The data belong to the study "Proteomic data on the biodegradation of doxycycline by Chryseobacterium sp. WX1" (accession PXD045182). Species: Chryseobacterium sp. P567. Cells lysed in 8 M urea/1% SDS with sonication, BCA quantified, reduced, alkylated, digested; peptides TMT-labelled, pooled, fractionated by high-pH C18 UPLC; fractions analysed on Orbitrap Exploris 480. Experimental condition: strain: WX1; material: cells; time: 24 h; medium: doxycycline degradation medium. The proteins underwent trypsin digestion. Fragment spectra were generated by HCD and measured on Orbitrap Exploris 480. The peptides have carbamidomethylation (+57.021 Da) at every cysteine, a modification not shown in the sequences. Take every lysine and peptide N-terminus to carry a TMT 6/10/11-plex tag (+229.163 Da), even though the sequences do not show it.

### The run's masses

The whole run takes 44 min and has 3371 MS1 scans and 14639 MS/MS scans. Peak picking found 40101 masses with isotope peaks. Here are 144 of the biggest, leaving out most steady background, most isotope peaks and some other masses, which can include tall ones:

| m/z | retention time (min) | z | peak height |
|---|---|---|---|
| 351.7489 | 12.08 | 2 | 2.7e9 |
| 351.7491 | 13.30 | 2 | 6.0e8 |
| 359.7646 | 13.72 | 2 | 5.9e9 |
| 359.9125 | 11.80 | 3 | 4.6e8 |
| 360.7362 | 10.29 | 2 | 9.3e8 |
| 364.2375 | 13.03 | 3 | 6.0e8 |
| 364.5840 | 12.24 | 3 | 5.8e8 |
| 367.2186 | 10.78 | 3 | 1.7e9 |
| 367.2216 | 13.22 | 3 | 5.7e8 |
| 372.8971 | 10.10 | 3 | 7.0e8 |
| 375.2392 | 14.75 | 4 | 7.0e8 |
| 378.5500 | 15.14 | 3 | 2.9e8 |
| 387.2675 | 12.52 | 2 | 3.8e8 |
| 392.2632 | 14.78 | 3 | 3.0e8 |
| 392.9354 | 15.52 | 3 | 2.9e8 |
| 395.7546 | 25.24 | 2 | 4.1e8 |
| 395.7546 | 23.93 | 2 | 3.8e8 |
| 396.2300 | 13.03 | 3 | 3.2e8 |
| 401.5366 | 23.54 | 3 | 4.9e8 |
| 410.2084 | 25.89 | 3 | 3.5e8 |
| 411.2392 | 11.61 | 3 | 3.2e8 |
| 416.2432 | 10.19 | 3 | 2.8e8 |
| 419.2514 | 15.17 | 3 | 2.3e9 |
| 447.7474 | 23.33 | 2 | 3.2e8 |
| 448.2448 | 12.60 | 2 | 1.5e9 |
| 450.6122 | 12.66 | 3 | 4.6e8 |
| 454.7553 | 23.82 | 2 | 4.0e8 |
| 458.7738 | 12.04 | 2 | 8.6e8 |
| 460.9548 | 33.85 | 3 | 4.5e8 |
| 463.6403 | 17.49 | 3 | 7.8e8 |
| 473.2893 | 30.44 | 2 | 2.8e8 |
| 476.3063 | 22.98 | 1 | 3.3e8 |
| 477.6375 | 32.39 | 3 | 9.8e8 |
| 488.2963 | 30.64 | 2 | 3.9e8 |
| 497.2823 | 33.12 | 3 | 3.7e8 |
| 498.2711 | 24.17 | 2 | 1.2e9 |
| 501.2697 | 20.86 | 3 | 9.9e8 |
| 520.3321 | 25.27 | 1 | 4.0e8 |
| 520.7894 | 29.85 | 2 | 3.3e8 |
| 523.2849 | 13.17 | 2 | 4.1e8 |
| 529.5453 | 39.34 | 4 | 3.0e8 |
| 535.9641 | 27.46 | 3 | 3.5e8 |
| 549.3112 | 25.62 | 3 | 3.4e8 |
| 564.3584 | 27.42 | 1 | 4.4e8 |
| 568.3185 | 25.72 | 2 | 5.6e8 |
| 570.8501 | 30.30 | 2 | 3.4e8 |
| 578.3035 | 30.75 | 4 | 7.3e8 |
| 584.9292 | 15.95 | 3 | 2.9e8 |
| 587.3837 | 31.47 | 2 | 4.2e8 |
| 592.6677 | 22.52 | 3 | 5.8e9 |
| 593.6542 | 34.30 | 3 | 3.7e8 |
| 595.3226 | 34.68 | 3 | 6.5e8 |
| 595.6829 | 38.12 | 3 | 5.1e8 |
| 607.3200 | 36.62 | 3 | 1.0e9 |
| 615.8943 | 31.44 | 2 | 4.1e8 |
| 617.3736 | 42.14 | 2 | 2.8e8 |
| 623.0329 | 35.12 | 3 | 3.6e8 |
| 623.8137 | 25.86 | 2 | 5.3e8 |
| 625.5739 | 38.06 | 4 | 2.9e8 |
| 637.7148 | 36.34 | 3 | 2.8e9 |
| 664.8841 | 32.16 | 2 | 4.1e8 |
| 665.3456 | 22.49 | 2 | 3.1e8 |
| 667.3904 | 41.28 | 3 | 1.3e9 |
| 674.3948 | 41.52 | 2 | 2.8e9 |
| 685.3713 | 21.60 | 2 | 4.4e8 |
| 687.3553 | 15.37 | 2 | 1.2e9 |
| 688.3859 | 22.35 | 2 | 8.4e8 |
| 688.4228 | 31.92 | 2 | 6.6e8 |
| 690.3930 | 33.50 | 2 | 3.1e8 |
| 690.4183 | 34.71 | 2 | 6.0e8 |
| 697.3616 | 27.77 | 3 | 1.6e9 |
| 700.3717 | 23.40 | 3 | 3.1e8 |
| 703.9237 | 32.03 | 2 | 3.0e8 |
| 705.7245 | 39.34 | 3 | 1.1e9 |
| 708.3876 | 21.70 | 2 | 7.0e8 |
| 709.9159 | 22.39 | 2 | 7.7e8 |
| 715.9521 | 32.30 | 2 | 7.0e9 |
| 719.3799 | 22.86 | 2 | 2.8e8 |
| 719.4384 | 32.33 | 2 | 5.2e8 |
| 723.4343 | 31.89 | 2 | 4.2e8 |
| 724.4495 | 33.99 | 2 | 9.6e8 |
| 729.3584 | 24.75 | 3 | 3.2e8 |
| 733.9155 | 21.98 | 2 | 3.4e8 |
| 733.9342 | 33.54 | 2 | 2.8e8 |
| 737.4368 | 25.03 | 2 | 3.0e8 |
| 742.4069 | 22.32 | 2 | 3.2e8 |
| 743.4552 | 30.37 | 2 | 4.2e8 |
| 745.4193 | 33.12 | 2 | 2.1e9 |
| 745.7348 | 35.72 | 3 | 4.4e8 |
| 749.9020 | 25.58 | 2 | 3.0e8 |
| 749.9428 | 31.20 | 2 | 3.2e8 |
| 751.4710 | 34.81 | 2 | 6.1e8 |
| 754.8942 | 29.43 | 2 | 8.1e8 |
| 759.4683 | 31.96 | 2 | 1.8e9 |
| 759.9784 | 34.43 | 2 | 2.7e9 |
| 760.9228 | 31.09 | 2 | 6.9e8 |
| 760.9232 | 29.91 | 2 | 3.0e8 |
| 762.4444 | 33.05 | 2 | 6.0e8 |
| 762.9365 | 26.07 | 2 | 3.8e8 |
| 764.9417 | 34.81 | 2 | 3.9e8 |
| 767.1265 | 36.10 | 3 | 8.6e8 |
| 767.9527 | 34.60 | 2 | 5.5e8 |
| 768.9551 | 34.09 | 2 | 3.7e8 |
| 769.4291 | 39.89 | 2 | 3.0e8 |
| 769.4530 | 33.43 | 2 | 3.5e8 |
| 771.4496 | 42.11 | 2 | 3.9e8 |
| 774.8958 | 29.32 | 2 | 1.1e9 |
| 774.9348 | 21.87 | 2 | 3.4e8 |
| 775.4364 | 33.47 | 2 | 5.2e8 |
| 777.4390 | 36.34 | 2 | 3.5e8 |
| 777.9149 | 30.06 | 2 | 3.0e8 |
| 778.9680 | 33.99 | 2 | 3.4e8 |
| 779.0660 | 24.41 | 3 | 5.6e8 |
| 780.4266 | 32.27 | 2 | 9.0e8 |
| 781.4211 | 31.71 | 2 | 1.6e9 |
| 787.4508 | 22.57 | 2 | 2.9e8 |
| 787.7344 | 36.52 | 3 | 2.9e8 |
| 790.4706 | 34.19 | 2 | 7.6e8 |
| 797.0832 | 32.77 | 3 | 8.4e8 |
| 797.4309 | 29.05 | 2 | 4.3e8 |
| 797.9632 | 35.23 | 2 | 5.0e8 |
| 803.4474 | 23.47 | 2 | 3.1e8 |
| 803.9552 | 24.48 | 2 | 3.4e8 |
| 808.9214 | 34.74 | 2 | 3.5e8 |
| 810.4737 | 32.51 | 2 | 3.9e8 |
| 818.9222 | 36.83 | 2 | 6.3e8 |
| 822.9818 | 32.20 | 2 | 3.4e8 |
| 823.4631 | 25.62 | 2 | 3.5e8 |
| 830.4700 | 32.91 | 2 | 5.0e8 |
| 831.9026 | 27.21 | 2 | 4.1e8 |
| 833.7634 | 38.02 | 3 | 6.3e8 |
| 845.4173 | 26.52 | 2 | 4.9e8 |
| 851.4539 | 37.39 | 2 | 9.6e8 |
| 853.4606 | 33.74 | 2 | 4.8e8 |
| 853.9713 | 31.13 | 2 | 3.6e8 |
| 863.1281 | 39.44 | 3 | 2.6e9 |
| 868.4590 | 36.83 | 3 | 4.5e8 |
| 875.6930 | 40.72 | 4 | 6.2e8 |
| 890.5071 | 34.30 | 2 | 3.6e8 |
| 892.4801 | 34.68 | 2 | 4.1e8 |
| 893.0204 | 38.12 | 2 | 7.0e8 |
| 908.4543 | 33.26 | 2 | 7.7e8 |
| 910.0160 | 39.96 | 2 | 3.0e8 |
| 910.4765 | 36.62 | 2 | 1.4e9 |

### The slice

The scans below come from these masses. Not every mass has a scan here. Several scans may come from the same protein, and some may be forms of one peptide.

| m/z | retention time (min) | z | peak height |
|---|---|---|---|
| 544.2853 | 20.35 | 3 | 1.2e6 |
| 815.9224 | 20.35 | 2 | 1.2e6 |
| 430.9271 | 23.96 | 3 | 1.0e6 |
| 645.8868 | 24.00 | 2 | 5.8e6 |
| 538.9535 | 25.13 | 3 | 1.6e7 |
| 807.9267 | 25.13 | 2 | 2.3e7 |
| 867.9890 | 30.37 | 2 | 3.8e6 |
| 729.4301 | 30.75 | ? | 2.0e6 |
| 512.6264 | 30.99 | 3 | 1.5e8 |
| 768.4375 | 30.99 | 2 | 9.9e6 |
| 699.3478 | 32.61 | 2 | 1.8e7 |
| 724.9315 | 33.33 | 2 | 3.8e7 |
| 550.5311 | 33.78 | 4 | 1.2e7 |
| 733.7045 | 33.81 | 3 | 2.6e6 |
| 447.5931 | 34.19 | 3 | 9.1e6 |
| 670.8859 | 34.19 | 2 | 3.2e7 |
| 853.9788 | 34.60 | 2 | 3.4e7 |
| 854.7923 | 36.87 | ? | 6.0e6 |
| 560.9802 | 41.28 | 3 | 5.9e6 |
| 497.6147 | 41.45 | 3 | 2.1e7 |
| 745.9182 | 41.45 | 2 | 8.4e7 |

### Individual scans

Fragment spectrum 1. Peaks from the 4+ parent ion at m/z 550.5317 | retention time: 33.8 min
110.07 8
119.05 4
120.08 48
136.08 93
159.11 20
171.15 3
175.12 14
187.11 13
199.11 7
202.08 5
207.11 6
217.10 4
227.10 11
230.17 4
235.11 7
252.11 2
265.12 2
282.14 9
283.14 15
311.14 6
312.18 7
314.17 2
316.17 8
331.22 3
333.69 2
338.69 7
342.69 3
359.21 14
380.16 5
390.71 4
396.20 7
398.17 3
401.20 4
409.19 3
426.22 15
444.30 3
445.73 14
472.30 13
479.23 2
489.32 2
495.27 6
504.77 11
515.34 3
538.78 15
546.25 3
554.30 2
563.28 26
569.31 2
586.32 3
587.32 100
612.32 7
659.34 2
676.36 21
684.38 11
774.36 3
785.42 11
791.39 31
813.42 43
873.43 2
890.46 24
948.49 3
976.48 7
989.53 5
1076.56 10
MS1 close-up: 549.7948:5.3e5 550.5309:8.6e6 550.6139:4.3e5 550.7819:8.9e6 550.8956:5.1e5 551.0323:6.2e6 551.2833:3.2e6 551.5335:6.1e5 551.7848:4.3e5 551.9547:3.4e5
Likeliest peptide: ELDPEYFSVVDIHNHR (confidence 99%)
Identified fragments:
110.07 8 imm(H)
119.05 4 unknown
120.08 48 imm(F)
136.08 93 imm(Y)
159.11 20 SV-CO internal
171.15 3 unknown
175.12 14 y1
187.11 13 SV internal
199.11 7 PE-CO internal
202.08 5 unknown
207.11 6 FS-CO internal
217.10 4 FS-H2O internal
227.10 11 PE internal
230.17 4 cleaved tag
235.11 7 FS internal
252.11 2 HN internal
265.12 2 unknown
282.14 9 y4++
283.14 15 YF-CO internal
311.14 6 YF internal
312.18 7 y2
314.17 2 VVD internal
316.17 8 unknown
331.22 3 a1
333.69 2 unknown
338.69 7 y5++
342.69 3 unknown
359.21 14 b1
380.16 5 YFS-H2O internal
390.71 4 unknown
396.20 7 y6++
398.17 3 YFS internal
401.20 4 SVVD internal
409.19 3 y3-NH3
426.22 15 y3
444.30 3 a2
445.73 14 y7++
472.30 13 b2
479.23 2 unknown
489.32 2 unknown
495.27 6 y8++
504.77 11 unknown
515.34 3 unknown
538.78 15 y9++
546.25 3 y4-NH3
554.30 2 unknown
563.28 26 y4
569.31 2 b3-H2O
586.32 3 unknown
587.32 100 b3
612.32 7 y10++
659.34 2 y5-NH3
676.36 21 y5
684.38 11 b4
774.36 3 y6-NH3
785.42 11 a5
791.39 31 y6
813.42 43 b5
873.43 2 y7-NH3
890.46 24 y7
948.49 3 a6
976.48 7 b6
989.53 5 y8
1076.56 10 y9

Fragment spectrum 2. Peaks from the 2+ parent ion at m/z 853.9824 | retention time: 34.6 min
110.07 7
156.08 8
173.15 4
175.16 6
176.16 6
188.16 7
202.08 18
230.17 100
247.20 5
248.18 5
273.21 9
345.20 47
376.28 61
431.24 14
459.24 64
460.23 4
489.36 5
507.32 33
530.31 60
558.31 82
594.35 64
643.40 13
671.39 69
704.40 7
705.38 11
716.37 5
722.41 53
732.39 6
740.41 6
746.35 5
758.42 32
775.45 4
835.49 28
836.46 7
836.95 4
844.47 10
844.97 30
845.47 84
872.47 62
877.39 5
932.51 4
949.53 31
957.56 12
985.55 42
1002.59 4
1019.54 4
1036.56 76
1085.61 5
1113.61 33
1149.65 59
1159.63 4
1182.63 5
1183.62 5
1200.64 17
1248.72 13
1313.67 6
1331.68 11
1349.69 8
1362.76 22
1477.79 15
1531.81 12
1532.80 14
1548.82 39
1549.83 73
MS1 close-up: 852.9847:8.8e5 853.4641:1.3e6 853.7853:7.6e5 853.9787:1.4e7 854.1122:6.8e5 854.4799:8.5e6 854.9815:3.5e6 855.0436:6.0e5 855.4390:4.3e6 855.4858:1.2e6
Likeliest peptide: DNVLSNIQSMK (confidence 99%)
Identified fragments:
110.07 7 unknown
156.08 8 unknown
173.15 4 unknown
175.16 6 unknown
176.16 6 unknown
188.16 7 unknown
202.08 18 unknown
230.17 100 cleaved tag
247.20 5 unknown
248.18 5 unknown
273.21 9 unknown
345.20 47 b1
376.28 61 y1
431.24 14 a2
459.24 64 b2
460.23 4 unknown
489.36 5 unknown
507.32 33 y2
530.31 60 a3
558.31 82 b3
594.35 64 y3
643.40 13 a4
671.39 69 b4
704.40 7 y4-H2O
705.38 11 y4-NH3
716.37 5 unknown
722.41 53 y4
732.39 6 unknown
740.41 6 b5-H2O
746.35 5 unknown
758.42 32 b5
775.45 4 unknown
835.49 28 y5
836.46 7 unknown
836.95 4 unknown
844.47 10 a6
844.97 30 p-H2O++
845.47 84 p-NH3++
872.47 62 b6
877.39 5 unknown
932.51 4 y6-NH3
949.53 31 y6
957.56 12 a7
985.55 42 b7
1002.59 4 unknown
1019.54 4 y7-NH3
1036.56 76 y7
1085.61 5 a8
1113.61 33 b8
1149.65 59 y8
1159.63 4 unknown
1182.63 5 b9-H2O
1183.62 5 b9-NH3
1200.64 17 b9
1248.72 13 y9
1313.67 6 b10-H2O
1331.68 11 b10
1349.69 8 unknown
1362.76 22 y10
1477.79 15 unknown
1531.81 12 unknown
1532.80 14 unknown
1548.82 39 unknown
1549.83 73 unknown

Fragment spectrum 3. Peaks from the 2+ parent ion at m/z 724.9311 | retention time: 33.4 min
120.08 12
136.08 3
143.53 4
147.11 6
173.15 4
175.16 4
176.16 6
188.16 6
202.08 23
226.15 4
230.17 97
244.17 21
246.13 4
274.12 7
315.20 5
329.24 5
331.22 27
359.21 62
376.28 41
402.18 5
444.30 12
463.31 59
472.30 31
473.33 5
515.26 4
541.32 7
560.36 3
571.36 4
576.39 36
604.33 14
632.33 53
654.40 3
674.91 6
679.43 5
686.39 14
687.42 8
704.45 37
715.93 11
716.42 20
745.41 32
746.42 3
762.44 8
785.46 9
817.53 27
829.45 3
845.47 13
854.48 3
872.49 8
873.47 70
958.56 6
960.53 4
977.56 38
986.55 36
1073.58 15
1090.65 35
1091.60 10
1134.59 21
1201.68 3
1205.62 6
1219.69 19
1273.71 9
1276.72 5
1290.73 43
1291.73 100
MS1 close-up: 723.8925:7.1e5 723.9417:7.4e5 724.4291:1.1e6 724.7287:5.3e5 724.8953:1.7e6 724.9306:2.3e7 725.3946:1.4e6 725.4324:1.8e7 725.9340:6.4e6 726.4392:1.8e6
Likeliest peptide: ELCLQISK (confidence 99%)
Identified fragments:
120.08 12 unknown
136.08 3 unknown
143.53 4 unknown
147.11 6 unknown
173.15 4 unknown
175.16 4 unknown
176.16 6 unknown
188.16 6 unknown
202.08 23 unknown
226.15 4 unknown
230.17 97 cleaved tag
244.17 21 unknown
246.13 4 LC-CO internal
274.12 7 LC internal
315.20 5 unknown
329.24 5 unknown
331.22 27 a1
359.21 62 b1
376.28 41 y1
402.18 5 CLQ internal
444.30 12 a2
463.31 59 y2
472.30 31 b2
473.33 5 unknown
515.26 4 LCLQ internal
541.32 7 unknown
560.36 3 unknown
571.36 4 unknown
576.39 36 y3
604.33 14 a3
632.33 53 b3
654.40 3 unknown
674.91 6 unknown
679.43 5 unknown
686.39 14 unknown
687.42 8 y4-NH3
704.45 37 y4
715.93 11 p-H2O++
716.42 20 p-NH3++
745.41 32 b4
746.42 3 unknown
762.44 8 unknown
785.46 9 unknown
817.53 27 y5
829.45 3 unknown
845.47 13 a5
854.48 3 unknown
872.49 8 unknown
873.47 70 b5
958.56 6 a6
960.53 4 y6-NH3
977.56 38 y6
986.55 36 b6
1073.58 15 b7
1090.65 35 y7
1091.60 10 unknown
1134.59 21 unknown
1201.68 3 unknown
1205.62 6 unknown
1219.69 19 unknown
1273.71 9 unknown
1276.72 5 unknown
1290.73 43 unknown
1291.73 100 unknown

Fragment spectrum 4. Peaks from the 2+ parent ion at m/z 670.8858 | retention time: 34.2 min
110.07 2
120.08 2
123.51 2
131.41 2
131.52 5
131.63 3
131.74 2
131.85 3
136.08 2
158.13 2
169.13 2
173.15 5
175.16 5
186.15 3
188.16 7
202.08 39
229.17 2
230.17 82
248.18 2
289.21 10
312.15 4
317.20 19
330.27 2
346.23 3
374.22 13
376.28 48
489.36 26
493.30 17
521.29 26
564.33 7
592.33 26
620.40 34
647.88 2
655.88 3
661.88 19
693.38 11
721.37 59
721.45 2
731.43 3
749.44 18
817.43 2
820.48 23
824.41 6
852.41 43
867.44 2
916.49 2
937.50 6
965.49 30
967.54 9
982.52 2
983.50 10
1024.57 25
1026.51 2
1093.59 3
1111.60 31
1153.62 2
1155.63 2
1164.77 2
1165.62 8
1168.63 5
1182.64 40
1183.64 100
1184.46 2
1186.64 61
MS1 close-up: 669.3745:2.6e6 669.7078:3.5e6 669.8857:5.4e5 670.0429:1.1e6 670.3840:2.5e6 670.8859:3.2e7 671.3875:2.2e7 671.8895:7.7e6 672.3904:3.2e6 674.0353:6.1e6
Likeliest peptide: SGFAEMLK (confidence 99%)
Identified fragments:
110.07 2 unknown
120.08 2 imm(F)
123.51 2 unknown
131.41 2 unknown
131.52 5 unknown
131.63 3 unknown
131.74 2 unknown
131.85 3 unknown
136.08 2 unknown
158.13 2 unknown
169.13 2 unknown
173.15 5 unknown
175.16 5 unknown
186.15 3 unknown
188.16 7 unknown
202.08 39 unknown
229.17 2 unknown
230.17 82 cleaved tag
248.18 2 unknown
289.21 10 a1
312.15 4 unknown
317.20 19 b1
330.27 2 unknown
346.23 3 a2
374.22 13 b2
376.28 48 y1
489.36 26 y2
493.30 17 a3
521.29 26 b3
564.33 7 a4
592.33 26 b4
620.40 34 y3
647.88 2 unknown
655.88 3 unknown
661.88 19 p-H2O++
693.38 11 a5
721.37 59 b5
721.45 2 unknown
731.43 3 y4-H2O
749.44 18 y4
817.43 2 unknown
820.48 23 y5
824.41 6 a6
852.41 43 b6
867.44 2 unknown
916.49 2 unknown
937.50 6 a7
965.49 30 b7
967.54 9 y6
982.52 2 unknown
983.50 10 unknown
1024.57 25 y7
1026.51 2 unknown
1093.59 3 unknown
1111.60 31 unknown
1153.62 2 unknown
1155.63 2 unknown
1164.77 2 unknown
1165.62 8 unknown
1168.63 5 unknown
1182.64 40 unknown
1183.64 100 unknown
1184.46 2 unknown
1186.64 61 unknown

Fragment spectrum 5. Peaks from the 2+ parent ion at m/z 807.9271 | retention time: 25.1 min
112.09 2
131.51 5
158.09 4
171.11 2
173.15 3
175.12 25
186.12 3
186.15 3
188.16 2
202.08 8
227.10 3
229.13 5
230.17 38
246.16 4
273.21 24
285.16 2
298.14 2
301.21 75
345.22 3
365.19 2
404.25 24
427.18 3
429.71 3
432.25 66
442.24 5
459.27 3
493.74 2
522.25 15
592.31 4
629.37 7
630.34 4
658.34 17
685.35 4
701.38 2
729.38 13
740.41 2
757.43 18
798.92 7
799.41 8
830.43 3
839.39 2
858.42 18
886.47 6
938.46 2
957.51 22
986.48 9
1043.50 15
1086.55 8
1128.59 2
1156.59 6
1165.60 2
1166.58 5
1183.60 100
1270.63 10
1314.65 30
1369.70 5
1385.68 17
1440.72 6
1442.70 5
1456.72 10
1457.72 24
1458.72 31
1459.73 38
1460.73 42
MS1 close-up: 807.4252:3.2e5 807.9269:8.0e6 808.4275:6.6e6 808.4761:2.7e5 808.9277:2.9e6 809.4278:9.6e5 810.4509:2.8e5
Likeliest peptide: AMPEAEQGLNVAR (confidence 99%)
Identified fragments:
112.09 2 imm(R-NH3)
131.51 5 unknown
158.09 4 y1-NH3
171.11 2 GL internal
173.15 3 unknown
175.12 25 y1
186.12 3 unknown
186.15 3 unknown
188.16 2 unknown
202.08 8 unknown
227.10 3 PE internal
229.13 5 y2-NH3
230.17 38 cleaved tag
246.16 4 y2
273.21 24 a1
285.16 2 GLN internal
298.14 2 PEA internal
301.21 75 b1
345.22 3 y3
365.19 2 unknown
404.25 24 a2
427.18 3 PEAE internal
429.71 3 unknown
432.25 66 b2
442.24 5 y4-NH3
459.27 3 y4
493.74 2 unknown
522.25 15 unknown
592.31 4 y11++
629.37 7 y6
630.34 4 a4
658.34 17 b4
685.35 4 unknown
701.38 2 a5
729.38 13 b5
740.41 2 y7-NH3
757.43 18 y7
798.92 7 p-H2O++
799.41 8 p-NH3++
830.43 3 a6
839.39 2 unknown
858.42 18 b6
886.47 6 y8
938.46 2 unknown
957.51 22 y9
986.48 9 b7
1043.50 15 b8
1086.55 8 y10
1128.59 2 a9
1156.59 6 b9
1165.60 2 y11-H2O
1166.58 5 y11-NH3
1183.60 100 y11
1270.63 10 b10
1314.65 30 y12
1369.70 5 b11
1385.68 17 unknown
1440.72 6 unknown
1442.70 5 unknown
1456.72 10 unknown
1457.72 24 unknown
1458.72 31 unknown
1459.73 38 unknown
1460.73 42 unknown

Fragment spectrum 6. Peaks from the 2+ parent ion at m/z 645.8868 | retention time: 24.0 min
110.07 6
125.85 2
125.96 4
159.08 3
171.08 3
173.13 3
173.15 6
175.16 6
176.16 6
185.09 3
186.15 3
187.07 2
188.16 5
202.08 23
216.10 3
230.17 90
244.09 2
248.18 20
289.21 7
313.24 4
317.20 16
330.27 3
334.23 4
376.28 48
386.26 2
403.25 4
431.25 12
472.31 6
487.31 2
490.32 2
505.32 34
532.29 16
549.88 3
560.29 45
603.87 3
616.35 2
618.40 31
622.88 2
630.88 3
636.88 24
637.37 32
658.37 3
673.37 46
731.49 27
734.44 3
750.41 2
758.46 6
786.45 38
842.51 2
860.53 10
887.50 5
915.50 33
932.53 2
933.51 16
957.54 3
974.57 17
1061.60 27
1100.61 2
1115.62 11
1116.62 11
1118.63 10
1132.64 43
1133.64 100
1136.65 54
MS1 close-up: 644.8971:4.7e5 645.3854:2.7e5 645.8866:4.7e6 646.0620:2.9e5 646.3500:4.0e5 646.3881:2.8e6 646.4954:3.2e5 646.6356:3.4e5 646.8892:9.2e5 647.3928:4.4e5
Likeliest peptide: SNELIEK (confidence 95%)
Identified fragments:
110.07 6 unknown
125.85 2 unknown
125.96 4 unknown
159.08 3 unknown
171.08 3 unknown
173.13 3 unknown
173.15 6 unknown
175.16 6 unknown
176.16 6 unknown
185.09 3 unknown
186.15 3 unknown
187.07 2 unknown
188.16 5 unknown
202.08 23 unknown
216.10 3 NE-CO internal
230.17 90 cleaved tag
244.09 2 NE internal
248.18 20 unknown
289.21 7 a1
313.24 4 unknown
317.20 16 b1
330.27 3 unknown
334.23 4 unknown
376.28 48 y1
386.26 2 unknown
403.25 4 a2
431.25 12 b2
472.31 6 unknown
487.31 2 y2-H2O
490.32 2 unknown
505.32 34 y2
532.29 16 a3
549.88 3 unknown
560.29 45 b3
603.87 3 unknown
616.35 2 unknown
618.40 31 y3
622.88 2 unknown
630.88 3 unknown
636.88 24 p-H2O++
637.37 32 p-NH3++
658.37 3 unknown
673.37 46 b4
731.49 27 y4
734.44 3 unknown
750.41 2 unknown
758.46 6 a5
786.45 38 b5
842.51 2 y5-H2O
860.53 10 y5
887.50 5 a6
915.50 33 b6
932.53 2 unknown
933.51 16 unknown
957.54 3 y6-NH3
974.57 17 y6
1061.60 27 unknown
1100.61 2 unknown
1115.62 11 unknown
1116.62 11 unknown
1118.63 10 unknown
1132.64 43 unknown
1133.64 100 unknown
1136.65 54 unknown

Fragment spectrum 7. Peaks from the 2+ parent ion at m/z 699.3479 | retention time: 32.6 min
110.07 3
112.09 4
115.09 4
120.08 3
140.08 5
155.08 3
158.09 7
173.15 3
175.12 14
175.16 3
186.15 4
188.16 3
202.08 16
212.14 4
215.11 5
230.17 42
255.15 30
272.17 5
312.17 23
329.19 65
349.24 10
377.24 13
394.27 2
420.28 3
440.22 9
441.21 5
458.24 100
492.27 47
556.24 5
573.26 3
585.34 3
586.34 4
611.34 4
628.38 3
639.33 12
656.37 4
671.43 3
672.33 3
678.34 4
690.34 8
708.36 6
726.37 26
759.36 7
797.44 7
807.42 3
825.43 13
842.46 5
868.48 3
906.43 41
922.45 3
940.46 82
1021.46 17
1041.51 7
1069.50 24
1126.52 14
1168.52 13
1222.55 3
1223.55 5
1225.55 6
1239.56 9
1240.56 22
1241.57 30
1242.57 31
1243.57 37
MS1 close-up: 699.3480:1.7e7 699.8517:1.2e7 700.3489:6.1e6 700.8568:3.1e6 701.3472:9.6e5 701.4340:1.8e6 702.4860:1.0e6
Likeliest peptide: FDFSVDEGPR (confidence 99%)
Identified fragments:
110.07 3 unknown
112.09 4 imm(R-NH3)
115.09 4 unknown
120.08 3 imm(F)
140.08 5 unknown
155.08 3 GP internal
158.09 7 y1-NH3
173.15 3 unknown
175.12 14 y1
175.16 3 unknown
186.15 4 unknown
188.16 3 unknown
202.08 16 unknown
212.14 4 unknown
215.11 5 unknown
230.17 42 cleaved tag
255.15 30 y2-NH3
272.17 5 y2
312.17 23 y3-NH3
329.19 65 y3
349.24 10 a1
377.24 13 b1
394.27 2 unknown
420.28 3 unknown
440.22 9 y4-H2O
441.21 5 y4-NH3
458.24 100 y4
492.27 47 b2
556.24 5 y5-NH3
573.26 3 y5
585.34 3 unknown
586.34 4 unknown
611.34 4 a3
628.38 3 unknown
639.33 12 b3
656.37 4 unknown
671.43 3 unknown
672.33 3 y6
678.34 4 unknown
690.34 8 p-H2O++
708.36 6 b4-H2O
726.37 26 b4
759.36 7 y7
797.44 7 a5
807.42 3 b5-H2O
825.43 13 b5
842.46 5 unknown
868.48 3 unknown
906.43 41 y8
922.45 3 b6-H2O
940.46 82 b6
1021.46 17 y9
1041.51 7 a7
1069.50 24 b7
1126.52 14 b8
1168.52 13 unknown
1222.55 3 unknown
1223.55 5 unknown
1225.55 6 unknown
1239.56 9 unknown
1240.56 22 unknown
1241.57 30 unknown
1242.57 31 unknown
1243.57 37 unknown

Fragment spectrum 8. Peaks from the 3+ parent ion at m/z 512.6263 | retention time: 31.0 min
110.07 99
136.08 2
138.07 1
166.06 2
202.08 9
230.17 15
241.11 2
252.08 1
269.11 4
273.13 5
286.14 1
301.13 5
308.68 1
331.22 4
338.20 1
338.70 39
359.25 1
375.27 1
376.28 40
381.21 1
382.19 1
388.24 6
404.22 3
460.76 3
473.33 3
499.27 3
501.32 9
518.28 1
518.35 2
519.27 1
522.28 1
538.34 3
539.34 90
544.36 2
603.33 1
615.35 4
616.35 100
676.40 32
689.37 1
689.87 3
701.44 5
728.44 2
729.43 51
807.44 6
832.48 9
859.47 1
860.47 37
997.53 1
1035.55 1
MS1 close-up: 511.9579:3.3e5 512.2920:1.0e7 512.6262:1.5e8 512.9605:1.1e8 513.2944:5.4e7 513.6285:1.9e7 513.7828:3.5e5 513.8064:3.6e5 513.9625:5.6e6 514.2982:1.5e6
Likeliest peptide: TGIDLMHYK (confidence 99%)
Identified fragments:
110.07 99 imm(H)
136.08 2 imm(Y)
138.07 1 unknown
166.06 2 unknown
202.08 9 unknown
230.17 15 cleaved tag
241.11 2 MH-CO internal
252.08 1 unknown
269.11 4 MH internal
273.13 5 HY-CO internal
286.14 1 GID internal
301.13 5 HY internal
308.68 1 unknown
331.22 4 b1
338.20 1 unknown
338.70 39 y3++
359.25 1 y1-NH3
375.27 1 unknown
376.28 40 y1
381.21 1 unknown
382.19 1 LMH internal
388.24 6 b2
404.22 3 y4++
460.76 3 y5++
473.33 3 a3
499.27 3 b7++
501.32 9 b3
518.28 1 y6++
518.35 2 unknown
519.27 1 unknown
522.28 1 unknown
538.34 3 unknown
539.34 90 y2
544.36 2 unknown
603.33 1 y8++
615.35 4 unknown
616.35 100 b4
676.40 32 y3
689.37 1 unknown
689.87 3 unknown
701.44 5 a5
728.44 2 unknown
729.43 51 b5
807.44 6 y4
832.48 9 a6
859.47 1 unknown
860.47 37 b6
997.53 1 b7
1035.55 1 y6

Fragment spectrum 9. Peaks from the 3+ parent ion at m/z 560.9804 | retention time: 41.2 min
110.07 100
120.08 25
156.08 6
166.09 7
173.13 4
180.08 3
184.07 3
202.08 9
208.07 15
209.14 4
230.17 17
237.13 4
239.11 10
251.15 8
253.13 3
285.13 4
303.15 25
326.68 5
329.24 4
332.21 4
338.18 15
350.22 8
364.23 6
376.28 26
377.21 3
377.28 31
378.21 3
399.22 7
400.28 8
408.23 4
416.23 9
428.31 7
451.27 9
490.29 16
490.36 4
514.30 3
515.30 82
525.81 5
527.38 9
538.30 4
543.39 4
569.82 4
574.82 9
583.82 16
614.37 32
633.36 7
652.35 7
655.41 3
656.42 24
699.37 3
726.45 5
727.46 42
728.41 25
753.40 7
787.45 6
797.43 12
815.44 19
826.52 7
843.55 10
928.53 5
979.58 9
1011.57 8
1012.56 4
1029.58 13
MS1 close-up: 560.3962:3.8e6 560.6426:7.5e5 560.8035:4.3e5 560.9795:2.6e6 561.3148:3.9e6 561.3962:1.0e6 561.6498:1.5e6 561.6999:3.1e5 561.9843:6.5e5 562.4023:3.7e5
Likeliest peptide: GLDVNSLTHVIHF (confidence 99%)
Identified fragments:
110.07 100 imm(H)
120.08 25 imm(F)
156.08 6 unknown
166.09 7 y1
173.13 4 unknown
180.08 3 unknown
184.07 3 unknown
202.08 9 unknown
208.07 15 unknown
209.14 4 HV-CO internal
230.17 17 cleaved tag
237.13 4 HV internal
239.11 10 TH internal
251.15 8 IH internal
253.13 3 unknown
285.13 4 y2-H2O
303.15 25 y2
326.68 5 y5++
329.24 4 unknown
332.21 4 unknown
338.18 15 THV internal
350.22 8 HVI internal
364.23 6 unknown
376.28 26 unknown
377.21 3 y6++
377.28 31 unknown
378.21 3 unknown
399.22 7 unknown
400.28 8 b2
408.23 4 unknown
416.23 9 y3
428.31 7 unknown
451.27 9 LTHV internal
490.29 16 unknown
490.36 4 unknown
514.30 3 unknown
515.30 82 b3
525.81 5 unknown
527.38 9 unknown
538.30 4 unknown
543.39 4 unknown
569.82 4 unknown
574.82 9 b9-H2O++
583.82 16 b9++
614.37 32 b4
633.36 7 b10++
652.35 7 y5
655.41 3 unknown
656.42 24 unknown
699.37 3 unknown
726.45 5 unknown
727.46 42 unknown
728.41 25 b5
753.40 7 y6
787.45 6 a6
797.43 12 b6-H2O
815.44 19 b6
826.52 7 unknown
843.55 10 unknown
928.53 5 b7
979.58 9 unknown
1011.57 8 b8-H2O
1012.56 4 b8-NH3
1029.58 13 b8

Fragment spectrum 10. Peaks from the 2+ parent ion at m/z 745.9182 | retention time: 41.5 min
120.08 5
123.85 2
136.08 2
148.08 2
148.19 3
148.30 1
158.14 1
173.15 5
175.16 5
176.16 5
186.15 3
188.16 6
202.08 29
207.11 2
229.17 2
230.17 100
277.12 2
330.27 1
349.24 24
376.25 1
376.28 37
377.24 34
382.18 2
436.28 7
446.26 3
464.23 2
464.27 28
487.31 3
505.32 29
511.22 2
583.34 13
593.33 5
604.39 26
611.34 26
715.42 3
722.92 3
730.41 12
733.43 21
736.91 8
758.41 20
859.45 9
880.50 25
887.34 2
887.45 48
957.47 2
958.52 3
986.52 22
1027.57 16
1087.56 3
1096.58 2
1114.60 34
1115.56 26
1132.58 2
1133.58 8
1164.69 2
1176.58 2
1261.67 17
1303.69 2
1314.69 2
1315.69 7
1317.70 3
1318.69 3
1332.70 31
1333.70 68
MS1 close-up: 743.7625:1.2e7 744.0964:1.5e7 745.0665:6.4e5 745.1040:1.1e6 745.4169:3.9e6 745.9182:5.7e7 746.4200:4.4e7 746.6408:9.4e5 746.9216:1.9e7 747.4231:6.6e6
Likeliest peptide: FSFFEVEK (confidence 99%)
Identified fragments:
120.08 5 imm(F)
123.85 2 unknown
136.08 2 unknown
148.08 2 unknown
148.19 3 unknown
148.30 1 unknown
158.14 1 unknown
173.15 5 unknown
175.16 5 unknown
176.16 5 unknown
186.15 3 unknown
188.16 6 unknown
202.08 29 unknown
207.11 2 unknown
229.17 2 unknown
230.17 100 cleaved tag
277.12 2 FE internal
330.27 1 unknown
349.24 24 a1
376.25 1 unknown
376.28 37 y1
377.24 34 b1
382.18 2 SFF internal
436.28 7 a2
446.26 3 b2-H2O
464.23 2 unknown
464.27 28 b2
487.31 3 y2-H2O
505.32 29 y2
511.22 2 SFFE internal
583.34 13 a3
593.33 5 b3-H2O
604.39 26 y3
611.34 26 b3
715.42 3 y4-H2O
722.92 3 unknown
730.41 12 a4
733.43 21 y4
736.91 8 p-H2O++
758.41 20 b4
859.45 9 a5
880.50 25 y5
887.34 2 unknown
887.45 48 b5
957.47 2 unknown
958.52 3 unknown
986.52 22 b6
1027.57 16 y6
1087.56 3 a7
1096.58 2 y7-H2O
1114.60 34 y7
1115.56 26 b7
1132.58 2 unknown
1133.58 8 unknown
1164.69 2 unknown
1176.58 2 unknown
1261.67 17 unknown
1303.69 2 unknown
1314.69 2 unknown
1315.69 7 unknown
1317.70 3 unknown
1318.69 3 unknown
1332.70 31 unknown
1333.70 68 unknown

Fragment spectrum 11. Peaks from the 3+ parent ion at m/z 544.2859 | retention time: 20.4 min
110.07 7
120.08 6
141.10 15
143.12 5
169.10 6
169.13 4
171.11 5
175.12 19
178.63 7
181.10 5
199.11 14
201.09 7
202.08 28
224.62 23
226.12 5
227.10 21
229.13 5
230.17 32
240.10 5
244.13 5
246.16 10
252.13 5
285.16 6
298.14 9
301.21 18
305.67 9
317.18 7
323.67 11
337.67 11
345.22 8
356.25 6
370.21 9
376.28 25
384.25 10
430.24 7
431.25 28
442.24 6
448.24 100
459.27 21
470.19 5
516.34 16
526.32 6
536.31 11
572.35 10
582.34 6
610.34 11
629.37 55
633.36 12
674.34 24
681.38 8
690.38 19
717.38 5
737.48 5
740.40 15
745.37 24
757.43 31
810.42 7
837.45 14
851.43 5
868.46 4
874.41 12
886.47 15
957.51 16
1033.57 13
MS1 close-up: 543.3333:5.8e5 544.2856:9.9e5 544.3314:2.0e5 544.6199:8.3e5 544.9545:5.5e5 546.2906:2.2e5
Relative to scan 5, the neutral mass is about 16.00 Da heavier. The peaks in common include scan 5's y1, y2, y3, y4, y6, y7, y8 and y9. Shifted by that mass: that scan's b2 to 448.24, b4 to 674.34, b5 to 745.37, b6 to 874.41.
Likeliest peptide: AM[Oxidation]PEAEQGLNVAR (confidence 99%)
Identified fragments:
110.07 7 unknown
120.08 6 unknown
141.10 15 unknown
143.12 5 GL-CO internal
169.10 6 unknown
169.13 4 unknown
171.11 5 GL internal
175.12 19 y1
178.63 7 unknown
181.10 5 unknown
199.11 14 PE-CO internal
201.09 7 EA internal
202.08 28 unknown
224.62 23 unknown
226.12 5 unknown
227.10 21 PE internal
229.13 5 y2-NH3
230.17 32 cleaved tag
240.10 5 unknown
244.13 5 unknown
246.16 10 y2
252.13 5 unknown
285.16 6 GLN internal
298.14 9 PEA internal
301.21 18 b1
305.67 9 unknown
317.18 7 unknown
323.67 11 unknown
337.67 11 unknown
345.22 8 y3
356.25 6 unknown
370.21 9 unknown
376.28 25 unknown
384.25 10 b2-CH4SO
430.24 7 unknown
431.25 28 unknown
442.24 6 y4-NH3
448.24 100 b2
459.27 21 y4
470.19 5 unknown
516.34 16 unknown
526.32 6 unknown
536.31 11 unknown
572.35 10 y5
582.34 6 unknown
610.34 11 b4-CH4SO
629.37 55 y6
633.36 12 unknown
674.34 24 b4
681.38 8 b5-CH4SO
690.38 19 unknown
717.38 5 a5
737.48 5 unknown
740.40 15 y7-NH3
745.37 24 b5
757.43 31 y7
810.42 7 b6-CH4SO
837.45 14 unknown
851.43 5 unknown
868.46 4 y8-H2O
874.41 12 b6
886.47 15 y8
957.51 16 y9
1033.57 13 unknown

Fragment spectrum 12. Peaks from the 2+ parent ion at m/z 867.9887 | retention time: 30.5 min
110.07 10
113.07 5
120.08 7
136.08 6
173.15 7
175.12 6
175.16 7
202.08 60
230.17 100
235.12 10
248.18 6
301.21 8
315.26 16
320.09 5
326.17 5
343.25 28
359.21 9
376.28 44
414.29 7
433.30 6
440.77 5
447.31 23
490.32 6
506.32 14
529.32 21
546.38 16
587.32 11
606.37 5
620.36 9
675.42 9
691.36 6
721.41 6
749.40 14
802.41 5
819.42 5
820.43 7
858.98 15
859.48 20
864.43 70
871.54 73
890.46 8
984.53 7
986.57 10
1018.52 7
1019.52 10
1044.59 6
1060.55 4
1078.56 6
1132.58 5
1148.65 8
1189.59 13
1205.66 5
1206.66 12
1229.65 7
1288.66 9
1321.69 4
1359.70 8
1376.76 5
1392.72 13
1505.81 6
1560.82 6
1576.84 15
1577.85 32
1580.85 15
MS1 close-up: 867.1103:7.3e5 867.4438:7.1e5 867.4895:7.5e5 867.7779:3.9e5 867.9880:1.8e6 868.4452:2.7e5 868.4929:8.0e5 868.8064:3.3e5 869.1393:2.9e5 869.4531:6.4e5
Likeliest peptide: IYNEDPVEVAK (confidence 99%)
Identified fragments:
110.07 10 unknown
113.07 5 unknown
120.08 7 unknown
136.08 6 imm(Y)
173.15 7 unknown
175.12 6 unknown
175.16 7 unknown
202.08 60 unknown
230.17 100 cleaved tag
235.12 10 unknown
248.18 6 unknown
301.21 8 unknown
315.26 16 a1
320.09 5 unknown
326.17 5 PVE internal
343.25 28 b1
359.21 9 unknown
376.28 44 y1
414.29 7 unknown
433.30 6 unknown
440.77 5 unknown
447.31 23 y2
490.32 6 unknown
506.32 14 b2
529.32 21 unknown
546.38 16 y3
587.32 11 unknown
606.37 5 unknown
620.36 9 b3
675.42 9 y4
691.36 6 unknown
721.41 6 a4
749.40 14 b4
802.41 5 unknown
819.42 5 unknown
820.43 7 unknown
858.98 15 p-H2O++
859.48 20 p-NH3++
864.43 70 b5
871.54 73 y6
890.46 8 unknown
984.53 7 unknown
986.57 10 y7
1018.52 7 unknown
1019.52 10 unknown
1044.59 6 unknown
1060.55 4 b7
1078.56 6 unknown
1132.58 5 unknown
1148.65 8 unknown
1189.59 13 b8
1205.66 5 unknown
1206.66 12 unknown
1229.65 7 y9
1288.66 9 b9
1321.69 4 unknown
1359.70 8 b10
1376.76 5 unknown
1392.72 13 y10
1505.81 6 unknown
1560.82 6 unknown
1576.84 15 unknown
1577.85 32 unknown
1580.85 15 unknown

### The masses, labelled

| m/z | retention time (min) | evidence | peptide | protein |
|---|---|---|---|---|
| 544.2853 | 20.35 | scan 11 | AM[Oxidation]PEAEQGLNVAR | acetyl-CoA C-acyltransferase (A0A0N0ZWS6) |
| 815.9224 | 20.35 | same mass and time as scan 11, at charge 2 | AM[Oxidation]PEAEQGLNVAR | acetyl-CoA C-acyltransferase (A0A0N0ZWS6) |
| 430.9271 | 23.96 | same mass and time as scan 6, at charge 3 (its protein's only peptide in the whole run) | SNELIEK | TetR/AcrR family transcriptional regulator (A0AAD1DTQ2) (rests on one peptide) |
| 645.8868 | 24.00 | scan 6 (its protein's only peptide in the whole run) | SNELIEK | TetR/AcrR family transcriptional regulator (A0AAD1DTQ2) (rests on one peptide) |
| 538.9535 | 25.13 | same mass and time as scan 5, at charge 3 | AMPEAEQGLNVAR | acetyl-CoA C-acyltransferase (A0A0N0ZWS6) |
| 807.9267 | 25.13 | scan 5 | AMPEAEQGLNVAR | acetyl-CoA C-acyltransferase (A0A0N0ZWS6) |
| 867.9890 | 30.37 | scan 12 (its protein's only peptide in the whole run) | IYNEDPVEVAK | hisA (rests on one peptide) |
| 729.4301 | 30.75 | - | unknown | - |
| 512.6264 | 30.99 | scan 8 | TGIDLMHYK | aroB |
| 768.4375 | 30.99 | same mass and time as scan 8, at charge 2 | TGIDLMHYK | aroB |
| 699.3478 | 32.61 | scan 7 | FDFSVDEGPR | acetyl-CoA C-acyltransferase (A0A0N0ZWS6) |
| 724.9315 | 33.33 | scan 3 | ELCLQISK | DEAD/DEAH box helicase (A0A411DR08) |
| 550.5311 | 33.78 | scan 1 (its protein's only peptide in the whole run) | ELDPEYFSVVDIHNHR | miaA (rests on one peptide) |
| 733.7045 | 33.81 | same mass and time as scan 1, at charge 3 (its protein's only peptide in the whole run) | ELDPEYFSVVDIHNHR | miaA (rests on one peptide) |
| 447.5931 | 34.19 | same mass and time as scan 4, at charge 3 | SGFAEMLK | aroB |
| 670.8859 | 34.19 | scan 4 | SGFAEMLK | aroB |
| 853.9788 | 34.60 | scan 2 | DNVLSNIQSMK | DEAD/DEAH box helicase (A0A411DR08) |
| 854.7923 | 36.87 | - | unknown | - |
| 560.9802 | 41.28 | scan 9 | GLDVNSLTHVIHF | DEAD/DEAH box helicase (A0A411DR08) |
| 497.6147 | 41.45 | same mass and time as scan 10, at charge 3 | FSFFEVEK | DEAD/DEAH box helicase (A0A411DR08) |
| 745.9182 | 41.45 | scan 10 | FSFFEVEK | DEAD/DEAH box helicase (A0A411DR08) |

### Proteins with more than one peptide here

- Scans 2, 3, 9 and 10: 4 peptides of DEAD/DEAH box helicase (EU348_16960, A0A411DR08, Chryseobacterium indologenes). These scans cover residues 82-89, 305-317, 532-539 and 543-553 of its 565 residues.
- Scans 4 and 8: 2 peptides of 3-dehydroquinate synthase (aroB, A0AAD0YQ64, Chryseobacterium indologenes). These scans cover residues 129-137 and 166-173 of its 348 residues.
- Scans 5, 7 and 11: 2 peptides of acetyl-CoA C-acyltransferase (AOB46_11045, A0A0N0ZWS6, Chryseobacterium indologenes). These scans cover residues 58-70 and 211-220 of its 392 residues.